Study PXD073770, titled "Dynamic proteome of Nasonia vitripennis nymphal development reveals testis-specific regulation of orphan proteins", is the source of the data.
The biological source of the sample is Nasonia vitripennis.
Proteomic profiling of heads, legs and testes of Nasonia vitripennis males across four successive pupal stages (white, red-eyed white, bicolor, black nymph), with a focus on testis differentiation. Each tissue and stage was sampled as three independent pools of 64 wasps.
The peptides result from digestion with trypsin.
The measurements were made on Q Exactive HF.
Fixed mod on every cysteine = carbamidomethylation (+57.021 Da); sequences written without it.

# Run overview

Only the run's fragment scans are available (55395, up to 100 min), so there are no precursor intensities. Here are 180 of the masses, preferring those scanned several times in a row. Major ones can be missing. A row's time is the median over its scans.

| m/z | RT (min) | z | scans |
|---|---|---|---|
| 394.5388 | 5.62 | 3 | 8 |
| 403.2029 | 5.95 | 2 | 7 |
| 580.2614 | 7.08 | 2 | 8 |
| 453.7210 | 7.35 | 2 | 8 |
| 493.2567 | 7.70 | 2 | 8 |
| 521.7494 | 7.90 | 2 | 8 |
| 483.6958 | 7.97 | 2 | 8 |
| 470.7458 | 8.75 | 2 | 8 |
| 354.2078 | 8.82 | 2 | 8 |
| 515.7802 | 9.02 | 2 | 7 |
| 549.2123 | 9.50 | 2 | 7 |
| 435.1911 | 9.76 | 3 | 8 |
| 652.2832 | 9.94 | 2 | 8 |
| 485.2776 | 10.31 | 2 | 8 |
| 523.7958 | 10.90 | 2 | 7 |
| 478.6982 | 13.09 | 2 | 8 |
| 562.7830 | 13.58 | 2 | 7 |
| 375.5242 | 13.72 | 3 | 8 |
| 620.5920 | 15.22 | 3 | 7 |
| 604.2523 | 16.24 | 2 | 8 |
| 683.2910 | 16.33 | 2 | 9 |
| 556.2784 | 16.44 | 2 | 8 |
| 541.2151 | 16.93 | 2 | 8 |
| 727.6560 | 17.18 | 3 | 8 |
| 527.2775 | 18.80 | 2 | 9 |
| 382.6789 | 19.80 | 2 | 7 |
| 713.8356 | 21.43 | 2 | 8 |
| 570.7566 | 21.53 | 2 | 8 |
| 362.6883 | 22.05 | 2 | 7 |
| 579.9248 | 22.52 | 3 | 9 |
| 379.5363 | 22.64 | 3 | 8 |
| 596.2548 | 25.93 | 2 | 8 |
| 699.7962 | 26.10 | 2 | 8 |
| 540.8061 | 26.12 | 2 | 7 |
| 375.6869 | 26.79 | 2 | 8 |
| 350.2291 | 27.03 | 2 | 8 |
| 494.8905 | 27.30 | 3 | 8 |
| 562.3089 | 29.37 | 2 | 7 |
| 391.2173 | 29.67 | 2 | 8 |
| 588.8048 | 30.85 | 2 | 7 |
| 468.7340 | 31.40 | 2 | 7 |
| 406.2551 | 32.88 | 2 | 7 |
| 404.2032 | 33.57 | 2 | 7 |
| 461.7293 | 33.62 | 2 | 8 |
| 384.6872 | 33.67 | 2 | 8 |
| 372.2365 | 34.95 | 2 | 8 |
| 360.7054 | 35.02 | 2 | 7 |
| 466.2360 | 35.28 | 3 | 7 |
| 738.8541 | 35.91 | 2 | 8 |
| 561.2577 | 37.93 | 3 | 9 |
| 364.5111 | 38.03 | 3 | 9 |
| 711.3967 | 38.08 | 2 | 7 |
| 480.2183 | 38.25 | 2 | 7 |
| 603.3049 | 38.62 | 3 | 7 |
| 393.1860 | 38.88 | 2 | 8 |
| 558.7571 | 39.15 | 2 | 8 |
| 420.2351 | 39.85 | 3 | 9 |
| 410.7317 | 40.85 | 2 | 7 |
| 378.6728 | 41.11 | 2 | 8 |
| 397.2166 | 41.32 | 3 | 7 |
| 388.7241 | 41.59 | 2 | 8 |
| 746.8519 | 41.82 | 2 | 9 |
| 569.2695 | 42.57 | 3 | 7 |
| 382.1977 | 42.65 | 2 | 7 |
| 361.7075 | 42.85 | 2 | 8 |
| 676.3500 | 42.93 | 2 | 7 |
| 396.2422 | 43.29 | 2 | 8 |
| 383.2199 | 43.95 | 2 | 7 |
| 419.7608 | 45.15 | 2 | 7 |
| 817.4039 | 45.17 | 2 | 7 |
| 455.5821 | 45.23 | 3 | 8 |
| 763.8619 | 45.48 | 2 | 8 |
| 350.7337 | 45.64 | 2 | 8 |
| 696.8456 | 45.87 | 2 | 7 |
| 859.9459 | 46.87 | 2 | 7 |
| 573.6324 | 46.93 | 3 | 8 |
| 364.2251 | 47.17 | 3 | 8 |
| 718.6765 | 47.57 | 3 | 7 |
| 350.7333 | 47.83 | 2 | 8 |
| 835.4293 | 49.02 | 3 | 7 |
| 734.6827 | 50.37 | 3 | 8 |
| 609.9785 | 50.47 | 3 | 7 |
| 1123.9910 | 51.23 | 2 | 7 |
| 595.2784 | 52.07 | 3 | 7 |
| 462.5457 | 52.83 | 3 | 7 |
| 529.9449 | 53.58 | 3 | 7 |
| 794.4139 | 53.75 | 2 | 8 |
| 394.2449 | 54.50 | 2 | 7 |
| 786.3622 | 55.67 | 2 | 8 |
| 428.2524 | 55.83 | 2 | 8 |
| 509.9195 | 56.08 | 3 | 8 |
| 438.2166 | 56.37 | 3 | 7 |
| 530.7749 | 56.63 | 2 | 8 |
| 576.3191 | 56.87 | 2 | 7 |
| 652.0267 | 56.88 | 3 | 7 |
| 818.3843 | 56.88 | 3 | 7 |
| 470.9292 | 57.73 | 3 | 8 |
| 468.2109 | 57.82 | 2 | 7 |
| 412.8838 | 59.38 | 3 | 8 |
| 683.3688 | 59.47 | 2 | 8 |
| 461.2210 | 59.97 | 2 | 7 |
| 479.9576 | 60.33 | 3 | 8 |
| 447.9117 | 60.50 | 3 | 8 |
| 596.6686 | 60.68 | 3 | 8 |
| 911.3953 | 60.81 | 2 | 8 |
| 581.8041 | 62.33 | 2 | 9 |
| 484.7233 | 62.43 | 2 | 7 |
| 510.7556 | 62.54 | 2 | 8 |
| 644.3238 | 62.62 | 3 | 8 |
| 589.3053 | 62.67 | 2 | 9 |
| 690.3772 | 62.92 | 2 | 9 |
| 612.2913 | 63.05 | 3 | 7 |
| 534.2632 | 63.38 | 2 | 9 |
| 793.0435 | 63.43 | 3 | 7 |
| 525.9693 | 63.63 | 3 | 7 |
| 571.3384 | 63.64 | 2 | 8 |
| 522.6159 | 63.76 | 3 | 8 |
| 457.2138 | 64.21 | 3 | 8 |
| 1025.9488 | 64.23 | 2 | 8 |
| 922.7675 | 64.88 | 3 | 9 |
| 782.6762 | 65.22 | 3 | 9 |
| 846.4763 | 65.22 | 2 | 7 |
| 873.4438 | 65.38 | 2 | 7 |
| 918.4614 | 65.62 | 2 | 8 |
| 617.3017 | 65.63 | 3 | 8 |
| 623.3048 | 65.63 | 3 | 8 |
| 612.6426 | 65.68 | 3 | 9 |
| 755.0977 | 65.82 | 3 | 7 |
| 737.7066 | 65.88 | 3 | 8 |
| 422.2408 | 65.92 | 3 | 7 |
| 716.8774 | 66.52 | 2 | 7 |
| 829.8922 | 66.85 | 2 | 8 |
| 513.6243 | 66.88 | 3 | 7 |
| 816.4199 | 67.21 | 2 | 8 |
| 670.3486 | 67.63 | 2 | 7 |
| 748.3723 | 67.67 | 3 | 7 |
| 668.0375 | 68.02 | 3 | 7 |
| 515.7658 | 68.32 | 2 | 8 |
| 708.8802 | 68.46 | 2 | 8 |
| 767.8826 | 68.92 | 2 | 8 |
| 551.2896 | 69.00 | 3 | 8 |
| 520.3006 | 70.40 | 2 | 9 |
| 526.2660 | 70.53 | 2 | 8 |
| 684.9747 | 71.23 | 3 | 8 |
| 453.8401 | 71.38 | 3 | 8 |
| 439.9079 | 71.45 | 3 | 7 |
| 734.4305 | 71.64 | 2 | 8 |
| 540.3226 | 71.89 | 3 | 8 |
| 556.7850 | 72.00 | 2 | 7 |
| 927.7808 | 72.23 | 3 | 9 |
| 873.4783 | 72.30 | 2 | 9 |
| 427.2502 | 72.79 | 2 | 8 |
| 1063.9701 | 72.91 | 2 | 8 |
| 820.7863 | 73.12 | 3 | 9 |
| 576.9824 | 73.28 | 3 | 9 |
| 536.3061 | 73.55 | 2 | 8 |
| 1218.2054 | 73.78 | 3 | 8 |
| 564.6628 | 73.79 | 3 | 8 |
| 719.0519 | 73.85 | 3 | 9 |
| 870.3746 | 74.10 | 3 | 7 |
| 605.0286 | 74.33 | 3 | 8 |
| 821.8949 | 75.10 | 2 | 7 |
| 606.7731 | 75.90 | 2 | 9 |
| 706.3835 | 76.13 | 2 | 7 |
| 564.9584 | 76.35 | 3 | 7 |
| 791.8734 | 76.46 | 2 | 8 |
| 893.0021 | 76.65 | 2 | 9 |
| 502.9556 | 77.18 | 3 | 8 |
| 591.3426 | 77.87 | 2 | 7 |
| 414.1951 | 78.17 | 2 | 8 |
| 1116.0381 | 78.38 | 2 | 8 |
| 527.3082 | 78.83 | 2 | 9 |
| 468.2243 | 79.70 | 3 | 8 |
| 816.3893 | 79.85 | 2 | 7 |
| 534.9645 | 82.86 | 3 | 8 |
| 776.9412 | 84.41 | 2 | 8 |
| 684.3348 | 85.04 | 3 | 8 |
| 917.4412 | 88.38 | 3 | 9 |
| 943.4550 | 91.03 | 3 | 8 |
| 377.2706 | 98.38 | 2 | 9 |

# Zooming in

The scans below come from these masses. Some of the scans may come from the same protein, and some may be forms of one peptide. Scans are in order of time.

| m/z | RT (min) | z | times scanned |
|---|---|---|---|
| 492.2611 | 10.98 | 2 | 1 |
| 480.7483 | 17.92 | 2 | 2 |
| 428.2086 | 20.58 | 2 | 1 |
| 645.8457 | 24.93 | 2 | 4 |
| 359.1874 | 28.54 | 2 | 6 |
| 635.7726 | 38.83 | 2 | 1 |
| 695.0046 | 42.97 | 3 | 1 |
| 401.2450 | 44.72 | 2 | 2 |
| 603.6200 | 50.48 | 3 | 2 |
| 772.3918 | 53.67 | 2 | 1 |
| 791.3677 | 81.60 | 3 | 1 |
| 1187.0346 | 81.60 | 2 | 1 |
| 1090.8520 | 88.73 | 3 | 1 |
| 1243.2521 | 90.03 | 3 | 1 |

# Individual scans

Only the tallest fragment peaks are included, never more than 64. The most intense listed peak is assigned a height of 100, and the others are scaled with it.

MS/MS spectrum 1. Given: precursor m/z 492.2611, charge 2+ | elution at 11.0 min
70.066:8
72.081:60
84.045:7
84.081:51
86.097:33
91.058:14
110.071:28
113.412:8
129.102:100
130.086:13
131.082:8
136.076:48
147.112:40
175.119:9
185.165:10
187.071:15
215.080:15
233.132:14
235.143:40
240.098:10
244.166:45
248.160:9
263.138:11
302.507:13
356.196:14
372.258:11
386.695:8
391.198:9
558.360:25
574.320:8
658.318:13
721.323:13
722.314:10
Peptide call: (-17.03)-QQGESVKPK
Assignment confidence: firm
Next best: none in contention
From: Ubiquinone biosynthesis O-methyltransferase, mitochondrial (100119297, A0A7M7GD95)
Marked peaks:
* 129.102 = y1-H2O
* 72.081 = imm. V
* 84.081 = imm. K-NH3
* 244.166 = y2
* 147.112 = y1
* 558.360 = y5
* 130.086 = y1-NH3
* 372.258 = y3
* 240.098 = b2
* 70.066 = imm. P
* 84.045 = a1

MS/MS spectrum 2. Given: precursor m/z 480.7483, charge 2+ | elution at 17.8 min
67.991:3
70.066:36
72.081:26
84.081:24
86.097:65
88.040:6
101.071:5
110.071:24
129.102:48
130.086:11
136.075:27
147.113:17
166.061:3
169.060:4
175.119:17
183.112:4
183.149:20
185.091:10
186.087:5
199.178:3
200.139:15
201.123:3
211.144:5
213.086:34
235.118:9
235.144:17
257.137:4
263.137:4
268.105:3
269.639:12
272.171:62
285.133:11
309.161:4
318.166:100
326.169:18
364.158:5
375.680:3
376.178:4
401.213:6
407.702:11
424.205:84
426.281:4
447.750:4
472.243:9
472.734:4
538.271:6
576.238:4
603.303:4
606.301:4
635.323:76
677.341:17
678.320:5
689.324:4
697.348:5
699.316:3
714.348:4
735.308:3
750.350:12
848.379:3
Peptide call: LPDPHEPR
Assignment confidence: firm
Next best: none in contention
From: Alpha-1,4 glucan phosphorylase (100117812, A0A7M7H8P1)
Marked peaks:
* 318.166 = y5(2+)
* 424.205 = y7(2+)
* 635.323 = y5
* 86.097 = imm. L/I
* 272.171 = y2
* 70.066 = imm. P
* 213.086 = int. PD
* 110.071 = imm. H
* 183.149 = a2
* 326.169 = b3
* 175.119 = y1
* 269.639 = y4(2+)
* 750.350 = y6
* 185.091 = int. PD-CO
* 235.118 = int. PH
* 538.271 = y4
* 88.040 = imm. D
* 401.213 = y3
* 211.144 = b2
* 364.158 = int. PHE
* 309.161 = y5-H2O(2+)
* 576.238 = int. PDPHE
* 689.324 = b6
* 375.680 = y6(2+)

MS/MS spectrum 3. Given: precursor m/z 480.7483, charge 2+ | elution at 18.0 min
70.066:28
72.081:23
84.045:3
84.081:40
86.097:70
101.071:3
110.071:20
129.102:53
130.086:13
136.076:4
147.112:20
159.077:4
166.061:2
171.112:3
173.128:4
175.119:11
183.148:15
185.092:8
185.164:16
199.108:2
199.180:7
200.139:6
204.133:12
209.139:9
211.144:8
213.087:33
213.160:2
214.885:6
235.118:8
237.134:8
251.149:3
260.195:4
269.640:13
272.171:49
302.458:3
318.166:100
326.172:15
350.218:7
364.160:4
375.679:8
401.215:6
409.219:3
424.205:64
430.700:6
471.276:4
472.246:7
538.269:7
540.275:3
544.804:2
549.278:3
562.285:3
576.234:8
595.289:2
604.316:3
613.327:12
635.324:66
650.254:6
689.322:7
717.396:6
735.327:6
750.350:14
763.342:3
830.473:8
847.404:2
Same precursor as scan 2 and at about the same time. Shared peaks include that scan's y3, y4, y4(2+), y5, y5(2+), y6, y6(2+) and y7(2+).
Peptide call: LPDPHEPR
Assignment confidence: firm
Next best: none in contention
From: Alpha-1,4 glucan phosphorylase (100117812, A0A7M7H8P1)
Marked peaks:
* 318.166 = y5(2+)
* 86.097 = imm. L/I
* 635.324 = y5
* 424.205 = y7(2+)
* 272.171 = y2
* 213.087 = int. PD
* 70.066 = imm. P
* 110.071 = imm. H
* 326.172 = b3
* 183.148 = a2
* 750.350 = y6
* 269.640 = y4(2+)
* 175.119 = y1
* 211.144 = b2
* 185.092 = int. PD-CO
* 235.118 = int. PH
* 375.679 = y6(2+)
* 538.269 = y4
* 689.322 = b6
* 401.215 = y3
* 364.160 = int. PHE
* 84.045 = imm. E-H2O
* 847.404 = y7

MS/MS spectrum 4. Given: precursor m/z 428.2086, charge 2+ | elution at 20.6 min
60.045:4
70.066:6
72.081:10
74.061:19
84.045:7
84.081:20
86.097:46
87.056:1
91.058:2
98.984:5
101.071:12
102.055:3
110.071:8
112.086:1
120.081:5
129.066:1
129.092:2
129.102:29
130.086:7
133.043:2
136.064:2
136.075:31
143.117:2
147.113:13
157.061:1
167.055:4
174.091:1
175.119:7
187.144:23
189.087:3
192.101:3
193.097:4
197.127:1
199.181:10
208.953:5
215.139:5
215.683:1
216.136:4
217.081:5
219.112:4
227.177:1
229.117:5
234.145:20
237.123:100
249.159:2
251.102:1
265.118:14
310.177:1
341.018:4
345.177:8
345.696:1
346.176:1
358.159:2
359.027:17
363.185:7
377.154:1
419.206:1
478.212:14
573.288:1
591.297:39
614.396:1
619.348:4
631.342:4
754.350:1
Peptide call: TYLDESK
Assignment confidence: firm
Next best: none in contention
From: Alpha-1,4 glucan phosphorylase (100117812, A0A7M7H8P1)
Marked peaks:
* 237.123 = a2
* 86.097 = imm. L/I
* 591.297 = y5
* 136.075 = imm. Y
* 129.102 = y1-H2O
* 234.145 = y2
* 84.081 = imm. K-NH3
* 74.061 = a1
* 478.212 = y4
* 265.118 = b2
* 147.113 = y1
* 345.177 = y3-H2O
* 363.185 = y3
* 84.045 = imm. E-H2O
* 130.086 = y1-NH3
* 217.081 = int. ES
* 229.117 = int. LD
* 216.136 = y2-H2O
* 60.045 = imm. S
* 189.087 = int. ES-CO
* 102.055 = imm. E
* 358.159 = int. LDE
* 419.206 = prec-H2O(2+)
* 573.288 = y5-H2O
* 754.350 = y6

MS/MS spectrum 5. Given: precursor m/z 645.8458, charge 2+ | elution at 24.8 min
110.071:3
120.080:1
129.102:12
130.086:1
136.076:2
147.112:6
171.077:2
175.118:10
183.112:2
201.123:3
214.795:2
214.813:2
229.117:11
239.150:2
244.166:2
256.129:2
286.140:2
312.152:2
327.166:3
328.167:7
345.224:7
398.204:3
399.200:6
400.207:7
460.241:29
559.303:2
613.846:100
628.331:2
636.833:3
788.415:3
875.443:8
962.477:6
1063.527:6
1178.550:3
Peptide call: KVGMQRSDELK
Assignment confidence: fair
Next best: none in contention
From: Uncharacterized protein (A0A7M7GE61), if the peptide is right
Marked peaks:
* 129.102 = y1-H2O
* 875.443 = y7
* 399.200 = b4-NH3
* 1063.527 = y9
* 147.112 = y1
* 636.833 = prec-H2O(2+)
* 130.086 = y1-NH3
Another precursor seems to contribute: IDTSSTQVPSEK, 2+, precursor 646.32. Ions: b2 229.117, y4 460.241, y7 788.415, y9 962.477, y11 1178.550

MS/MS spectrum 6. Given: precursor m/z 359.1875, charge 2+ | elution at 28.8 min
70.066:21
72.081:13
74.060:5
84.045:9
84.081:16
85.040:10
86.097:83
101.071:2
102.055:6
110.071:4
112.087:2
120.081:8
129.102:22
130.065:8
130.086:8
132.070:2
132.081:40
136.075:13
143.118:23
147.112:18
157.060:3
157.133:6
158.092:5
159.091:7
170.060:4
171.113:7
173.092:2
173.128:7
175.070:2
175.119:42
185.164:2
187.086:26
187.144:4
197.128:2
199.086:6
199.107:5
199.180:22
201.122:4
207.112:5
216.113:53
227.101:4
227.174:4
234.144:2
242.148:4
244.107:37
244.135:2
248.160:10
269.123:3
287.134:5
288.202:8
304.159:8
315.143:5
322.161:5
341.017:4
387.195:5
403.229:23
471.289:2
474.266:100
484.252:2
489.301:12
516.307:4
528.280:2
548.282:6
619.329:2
Peptide call: unknown

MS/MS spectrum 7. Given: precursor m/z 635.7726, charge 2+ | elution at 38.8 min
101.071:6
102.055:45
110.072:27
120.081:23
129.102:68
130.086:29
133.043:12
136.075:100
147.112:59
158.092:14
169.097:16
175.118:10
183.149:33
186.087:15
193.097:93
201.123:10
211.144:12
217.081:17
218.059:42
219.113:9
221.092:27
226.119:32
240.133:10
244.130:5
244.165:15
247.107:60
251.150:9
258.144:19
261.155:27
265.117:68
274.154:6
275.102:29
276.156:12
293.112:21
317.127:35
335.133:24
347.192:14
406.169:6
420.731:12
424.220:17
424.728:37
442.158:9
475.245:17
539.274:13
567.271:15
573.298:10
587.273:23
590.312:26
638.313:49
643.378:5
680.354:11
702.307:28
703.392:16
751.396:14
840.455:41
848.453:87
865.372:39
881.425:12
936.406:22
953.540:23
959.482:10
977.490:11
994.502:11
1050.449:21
Peptide call: GYNAYDYYNK
Assignment confidence: firm
Next best: none in contention
From: Alpha-1,4 glucan phosphorylase (100117812, A0A7M7H8P1)
Marked peaks:
* 136.075 = imm. Y
* 193.097 = a2
* 129.102 = y1-H2O
* 147.112 = y1
* 865.372 = y6
* 317.127 = b3-H2O
* 130.086 = y1-NH3
* 702.307 = y5
* 221.092 = b2
* 261.155 = y2
* 335.133 = b3
* 587.273 = y4
* 936.406 = y7
* 1050.449 = y8
* 424.220 = y3
* 442.158 = int. YDY
* 406.169 = b4
* 244.130 = y2-NH3
Another precursor seems to contribute: GCVLHISNLEK, 2+, precursor 635.34. Ions: b2 218.059, y2 276.156, b5 567.271, y5 590.312, b6 680.354, y6 703.392, y7 840.455, b8 881.425, y8 953.540

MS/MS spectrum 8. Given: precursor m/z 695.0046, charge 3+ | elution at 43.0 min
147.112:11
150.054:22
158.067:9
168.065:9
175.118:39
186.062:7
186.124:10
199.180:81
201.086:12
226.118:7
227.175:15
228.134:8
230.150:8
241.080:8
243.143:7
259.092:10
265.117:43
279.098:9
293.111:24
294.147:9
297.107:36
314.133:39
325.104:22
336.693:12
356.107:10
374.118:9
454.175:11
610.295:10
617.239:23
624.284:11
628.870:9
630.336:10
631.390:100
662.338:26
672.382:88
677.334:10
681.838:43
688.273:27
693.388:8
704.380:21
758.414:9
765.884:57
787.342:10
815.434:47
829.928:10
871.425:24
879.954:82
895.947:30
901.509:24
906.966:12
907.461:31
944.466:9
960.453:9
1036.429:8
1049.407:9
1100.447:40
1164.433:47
Peptide call: unidentified

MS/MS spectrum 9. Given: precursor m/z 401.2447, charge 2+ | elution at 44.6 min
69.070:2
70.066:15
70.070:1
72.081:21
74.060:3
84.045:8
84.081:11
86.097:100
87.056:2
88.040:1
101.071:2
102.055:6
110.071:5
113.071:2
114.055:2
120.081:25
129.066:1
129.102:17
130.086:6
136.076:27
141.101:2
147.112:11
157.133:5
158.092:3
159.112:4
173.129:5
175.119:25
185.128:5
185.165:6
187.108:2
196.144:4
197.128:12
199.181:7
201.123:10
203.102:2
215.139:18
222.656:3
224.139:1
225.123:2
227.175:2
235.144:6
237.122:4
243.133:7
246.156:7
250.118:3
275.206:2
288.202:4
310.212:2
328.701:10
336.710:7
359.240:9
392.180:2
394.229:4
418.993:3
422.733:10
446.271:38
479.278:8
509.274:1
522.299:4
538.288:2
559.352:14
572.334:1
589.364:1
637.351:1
Peptide call: ELISIAR
Assignment confidence: firm
Next best: none in contention
From: Ubiquinone biosynthesis O-methyltransferase, mitochondrial (100119297, A0A7M7GD95)
Marked peaks:
* 86.097 = imm. L/I
* 446.271 = y4
* 175.119 = y1
* 215.139 = a2
* 559.352 = y5
* 201.123 = int. IS
* 359.240 = y3
* 84.045 = imm. E-H2O
* 199.181 = int. LI-CO
* 246.156 = y2
* 243.133 = b2
* 102.055 = a1
* 157.133 = int. IA-CO
* 185.128 = int. IA
* 173.129 = int. IS-CO
* 158.092 = y1-NH3
* 225.123 = b2-H2O
* 227.175 = int. LI

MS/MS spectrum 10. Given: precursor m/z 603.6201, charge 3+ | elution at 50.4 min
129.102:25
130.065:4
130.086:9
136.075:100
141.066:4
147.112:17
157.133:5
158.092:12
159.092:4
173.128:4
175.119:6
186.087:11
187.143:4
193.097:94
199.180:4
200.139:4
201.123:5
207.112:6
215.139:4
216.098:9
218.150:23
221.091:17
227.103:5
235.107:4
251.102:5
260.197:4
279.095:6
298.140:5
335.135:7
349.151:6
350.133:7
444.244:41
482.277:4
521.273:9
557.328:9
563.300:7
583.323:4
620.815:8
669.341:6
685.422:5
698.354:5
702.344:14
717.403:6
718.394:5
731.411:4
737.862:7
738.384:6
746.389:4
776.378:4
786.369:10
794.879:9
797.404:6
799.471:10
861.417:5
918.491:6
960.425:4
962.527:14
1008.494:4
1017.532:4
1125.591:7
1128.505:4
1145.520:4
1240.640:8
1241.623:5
Against scan 7, this peptide measures about 538.31 Da heavier. Shared peaks include scan 7's b2, b3 and y1. Moved by the same mass: scan 7's y2 to 799.471 (y7 here), y3 to 962.527 (y8 here), y4 to 1125.591 (y9 here).
Peptide call: GYNAYDYYNKLPEAK
Assignment confidence: firm
Next best: none in contention
From: Alpha-1,4 glucan phosphorylase (100117812, A0A7M7H8P1)
Marked peaks:
* 136.075 = imm. Y
* 193.097 = a2
* 444.244 = y4
* 129.102 = y1-H2O
* 218.150 = y2
* 221.091 = b2
* 147.112 = y1
* 702.344 = y11(2+)
* 962.527 = y8
* 158.092 = int. NA-CO
* 186.087 = int. NA
* 786.369 = y13-NH3(2+)
* 799.471 = y7
* 130.086 = y1-NH3
* 557.328 = y5
* 794.879 = y13(2+)
* 620.815 = y10(2+)
* 563.300 = y9(2+)
* 737.862 = y12(2+)
* 335.135 = b3
* 350.133 = int. AYD
* 1125.591 = y9
* 279.095 = int. YD
* 207.112 = int. AY-CO
* 349.151 = int. YNA
* 251.102 = int. YD-CO
* 685.422 = y6
* 227.103 = int. PE
* 201.123 = y2-NH3
* 298.140 = int. PEA
* 200.139 = y2-H2O
* 235.107 = int. AY

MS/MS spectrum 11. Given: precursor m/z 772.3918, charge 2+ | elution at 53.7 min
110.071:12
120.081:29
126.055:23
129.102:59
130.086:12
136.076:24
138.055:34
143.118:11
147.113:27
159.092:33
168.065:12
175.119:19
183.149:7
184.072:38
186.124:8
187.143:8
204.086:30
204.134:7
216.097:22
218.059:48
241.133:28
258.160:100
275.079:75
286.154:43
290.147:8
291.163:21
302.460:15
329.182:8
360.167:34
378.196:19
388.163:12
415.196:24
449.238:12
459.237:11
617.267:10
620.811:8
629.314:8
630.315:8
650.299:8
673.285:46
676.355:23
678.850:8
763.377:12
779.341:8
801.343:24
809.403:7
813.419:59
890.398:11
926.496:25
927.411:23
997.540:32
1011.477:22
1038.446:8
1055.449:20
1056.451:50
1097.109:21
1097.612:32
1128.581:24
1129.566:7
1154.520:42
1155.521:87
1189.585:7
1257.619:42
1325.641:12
Peptide call: WVEMAIHNIASSGK picked at isotope +1
Assignment confidence: firm
Next best: none in contention
From: Alpha-1,4 glucan phosphorylase (100117812, A0A7M7H8P1)
Marked peaks:
* 258.160 = a2
* 813.419 = y8
* 129.102 = y1-H2O
* 286.154 = b2
* 1257.619 = y12
* 159.092 = imm. W
* 997.540 = y10
* 147.113 = y1
* 926.496 = y9
* 1128.581 = y11
* 415.196 = b3
* 676.355 = y7
* 291.163 = y3
* 378.196 = y4
* 763.377 = prec-NH3(2+)
* 130.086 = y1-NH3
* 110.071 = imm. H
* 449.238 = y5
* 617.267 = b5
* 678.850 = y13(2+)
* 186.124 = y2-H2O
* 629.314 = y12(2+)
* 204.134 = y2

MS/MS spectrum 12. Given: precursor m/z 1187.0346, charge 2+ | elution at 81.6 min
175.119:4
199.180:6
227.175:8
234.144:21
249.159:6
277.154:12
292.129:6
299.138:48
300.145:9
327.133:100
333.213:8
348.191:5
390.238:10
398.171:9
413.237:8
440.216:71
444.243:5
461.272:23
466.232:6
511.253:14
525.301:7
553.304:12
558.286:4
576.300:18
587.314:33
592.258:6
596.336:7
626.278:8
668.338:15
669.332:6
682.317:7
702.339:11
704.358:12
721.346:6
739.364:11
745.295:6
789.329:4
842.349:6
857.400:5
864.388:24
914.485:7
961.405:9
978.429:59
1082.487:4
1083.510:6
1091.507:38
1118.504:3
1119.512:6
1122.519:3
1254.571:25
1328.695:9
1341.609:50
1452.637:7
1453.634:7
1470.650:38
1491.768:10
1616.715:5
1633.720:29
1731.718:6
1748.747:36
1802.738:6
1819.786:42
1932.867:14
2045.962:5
Peptide call: YYLLADYESYINCQDQVSK picked at isotope +1
Assignment confidence: good
Next best: none in contention
From: Alpha-1,4 glucan phosphorylase (100117812, A0A7M7H8P1)
Marked peaks:
* 327.133 = b2
* 440.216 = b3
* 978.429 = y8
* 1341.609 = y11
* 299.138 = a2
* 1819.786 = y15
* 1091.507 = y9
* 1470.650 = y12
* 1748.747 = y14
* 1633.720 = y13
* 1254.571 = y10
* 864.388 = y7
* 461.272 = y4
* 234.144 = y2
* 576.300 = y5
* 1932.867 = y16
* 553.304 = b4
* 277.154 = int. YL
* 704.358 = y6
* 739.364 = b6
* 390.238 = int. YLL
* 961.405 = y8-NH3
* 413.237 = int. LLAD
* 227.175 = int. LL
* 333.213 = y3
* 1453.634 = y12-NH3
* 1452.637 = y12-H2O
* 1731.718 = y14-NH3
* 199.180 = int. LL-CO
* 1802.738 = y15-NH3
* 1119.512 = b9 iso1
* 249.159 = int. YL-CO
* 721.346 = b6-H2O
* 444.243 = y4-NH3
* 2045.962 = y17
* 558.286 = y5-H2O
* 1118.504 = b9

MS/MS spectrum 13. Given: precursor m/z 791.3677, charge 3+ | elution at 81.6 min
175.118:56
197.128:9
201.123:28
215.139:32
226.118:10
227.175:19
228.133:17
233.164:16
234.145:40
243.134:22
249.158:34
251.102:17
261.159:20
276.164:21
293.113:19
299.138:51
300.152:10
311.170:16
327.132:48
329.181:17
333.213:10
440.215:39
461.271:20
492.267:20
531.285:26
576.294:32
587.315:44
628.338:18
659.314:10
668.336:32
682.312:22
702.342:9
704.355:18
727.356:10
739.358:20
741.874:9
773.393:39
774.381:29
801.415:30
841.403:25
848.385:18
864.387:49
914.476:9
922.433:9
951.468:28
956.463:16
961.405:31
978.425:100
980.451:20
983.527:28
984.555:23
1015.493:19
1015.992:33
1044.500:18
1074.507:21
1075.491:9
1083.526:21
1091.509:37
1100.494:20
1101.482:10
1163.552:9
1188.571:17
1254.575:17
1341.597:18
Peptide call: YYLLADYESYINCQDQVSK
Assignment confidence: good
Next best: none in contention
From: Alpha-1,4 glucan phosphorylase (100117812, A0A7M7H8P1)
Marked peaks:
* 978.425 = y8
* 299.138 = a2
* 864.387 = y7
* 327.132 = b2
* 234.145 = y2
* 440.215 = b3
* 1091.509 = y9
* 576.294 = y5
* 961.405 = y8-NH3
* 739.358 = b6
* 1100.494 = b9-H2O
* 461.271 = y4
* 1341.597 = y11
* 704.355 = y6
* 1254.575 = y10
* 300.152 = int. LAD
* 333.213 = y3

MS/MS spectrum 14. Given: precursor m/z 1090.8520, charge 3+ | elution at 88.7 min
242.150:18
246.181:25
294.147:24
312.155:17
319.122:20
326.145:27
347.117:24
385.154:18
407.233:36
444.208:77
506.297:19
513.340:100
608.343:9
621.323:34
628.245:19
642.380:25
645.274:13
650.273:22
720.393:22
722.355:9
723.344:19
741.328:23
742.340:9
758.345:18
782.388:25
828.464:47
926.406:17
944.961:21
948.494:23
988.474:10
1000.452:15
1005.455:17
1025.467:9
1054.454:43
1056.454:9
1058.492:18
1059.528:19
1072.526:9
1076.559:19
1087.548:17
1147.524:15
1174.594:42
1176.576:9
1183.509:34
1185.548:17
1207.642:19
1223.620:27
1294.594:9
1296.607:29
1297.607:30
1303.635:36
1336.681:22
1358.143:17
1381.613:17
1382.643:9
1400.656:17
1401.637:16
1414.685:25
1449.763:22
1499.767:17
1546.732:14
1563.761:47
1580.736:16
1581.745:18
Peptide call: QCIDQIQGGFFSPNNPNEFQDIVDVLM(+15.99)K picked at isotope +1
Assignment confidence: firm
Next best: none in contention
From: Alpha-1,4 glucan phosphorylase (100117812, A0A7M7H8P1)
Marked peaks:
* 1563.761 = y13
* 407.233 = y3
* 621.323 = y5
* 1223.620 = y10
* 326.145 = int. PNN
* 782.388 = y13(2+)
* 294.147 = y2
* 948.494 = y8
* 741.328 = b6-NH3
* 720.393 = y6
* 944.961 = y16(2+)
* 628.245 = b5-NH3
* 506.297 = y4
* 1059.528 = y9-NH3
* 1076.559 = y9
* 758.345 = b6
* 385.154 = b3-NH3
* 1381.613 = b12
* 1499.767 = y13-CH4SO
* 926.406 = b8-NH3
* 1147.524 = b10
* 1000.452 = b9
* 1546.732 = y13-NH3
* 645.274 = b5
* 988.474 = y17(2+)
* 1294.594 = b11

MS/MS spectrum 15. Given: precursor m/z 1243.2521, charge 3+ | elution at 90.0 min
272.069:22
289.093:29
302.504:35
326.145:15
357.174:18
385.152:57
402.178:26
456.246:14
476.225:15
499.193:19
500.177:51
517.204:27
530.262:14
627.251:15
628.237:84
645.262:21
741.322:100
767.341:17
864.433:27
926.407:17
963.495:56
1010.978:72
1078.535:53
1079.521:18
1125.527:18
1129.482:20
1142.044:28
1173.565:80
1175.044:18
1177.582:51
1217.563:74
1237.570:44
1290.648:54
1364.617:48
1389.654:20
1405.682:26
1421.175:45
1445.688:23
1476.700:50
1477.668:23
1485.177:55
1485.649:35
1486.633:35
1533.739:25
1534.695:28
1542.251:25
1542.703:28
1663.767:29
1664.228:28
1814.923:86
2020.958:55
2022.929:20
Peptide call: QCIDQIQGGFFSPNNPNEFQDIVDVLM(+15.99)KWDR picked at isotope +1
Assignment confidence: good
Next best: none in contention
From: Alpha-1,4 glucan phosphorylase (100117812, A0A7M7H8P1)
Marked peaks:
* 741.322 = b6-NH3
* 628.237 = b5-NH3
* 1173.565 = y19(2+)
* 1010.978 = y16(2+)
* 385.152 = b3-NH3
* 963.495 = y7
* 1485.177 = y25(2+)
* 2020.958 = y16
* 1078.535 = y8
* 500.177 = b4-NH3
* 1177.582 = y9
* 1476.700 = y25-NH3(2+)
* 1364.617 = b12-NH3
* 1421.175 = y24(2+)
* 289.093 = b2
* 864.433 = y6
* 517.204 = b4
* 1405.682 = y11
* 402.178 = b3
* 1533.739 = y12
* 272.069 = b2-NH3
* 645.262 = b5
* 1129.482 = b10-H2O
* 499.193 = b4-H2O
* 357.174 = int. IDQ
* 926.407 = b8-NH3
* 627.251 = b5-H2O
* 476.225 = y3
* 326.145 = int. PNN

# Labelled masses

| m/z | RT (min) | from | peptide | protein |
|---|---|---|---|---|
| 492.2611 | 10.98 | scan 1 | (-17.03)-QQGESVKPK | Ubiquinone biosynthesis O-methyltransferase, mitochondrial (A0A7M7GD95) |
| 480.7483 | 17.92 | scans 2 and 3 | LPDPHEPR | Alpha-1,4 glucan phosphorylase (A0A7M7H8P1) |
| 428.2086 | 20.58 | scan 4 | TYLDESK | Alpha-1,4 glucan phosphorylase (A0A7M7H8P1) |
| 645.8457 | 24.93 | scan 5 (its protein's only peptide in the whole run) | KVGMQRSDELK (uncertain) | Uncharacterized protein (A0A7M7GE61), if the peptide is right (rests on one peptide) |
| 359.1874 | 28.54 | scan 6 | unlabelled | - |
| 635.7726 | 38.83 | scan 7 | GYNAYDYYNK | Alpha-1,4 glucan phosphorylase (A0A7M7H8P1) |
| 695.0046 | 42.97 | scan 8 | unlabelled | - |
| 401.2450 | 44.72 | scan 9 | ELISIAR | Ubiquinone biosynthesis O-methyltransferase, mitochondrial (A0A7M7GD95) |
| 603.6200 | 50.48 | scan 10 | GYNAYDYYNKLPEAK | Alpha-1,4 glucan phosphorylase (A0A7M7H8P1) |
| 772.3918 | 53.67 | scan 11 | WVEMAIHNIASSGK picked at isotope +1 | Alpha-1,4 glucan phosphorylase (A0A7M7H8P1) |
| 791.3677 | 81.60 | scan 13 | YYLLADYESYINCQDQVSK | Alpha-1,4 glucan phosphorylase (A0A7M7H8P1) |
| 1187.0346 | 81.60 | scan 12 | YYLLADYESYINCQDQVSK picked at isotope +1 | Alpha-1,4 glucan phosphorylase (A0A7M7H8P1) |
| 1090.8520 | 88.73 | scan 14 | QCIDQIQGGFFSPNNPNEFQDIVDVLM(+15.99)K picked at isotope +1 | Alpha-1,4 glucan phosphorylase (A0A7M7H8P1) |
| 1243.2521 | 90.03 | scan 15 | QCIDQIQGGFFSPNNPNEFQDIVDVLM(+15.99)KWDR picked at isotope +1 | Alpha-1,4 glucan phosphorylase (A0A7M7H8P1) |

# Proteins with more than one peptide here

- Scans 1 and 9: 2 peptides of Ubiquinone biosynthesis O-methyltransferase, mitochondrial (100119297, A0A7M7GD95). These scans cover residues 28-36 and 127-133 of its 289 residues.
- Scans 2, 3, 4, 7, 10, 11, 12, 13, 14 and 15: 8 peptides of Alpha-1,4 glucan phosphorylase (100117812, A0A7M7H8P1). These scans cover residues 726-811 and 835-842 of its 844 residues.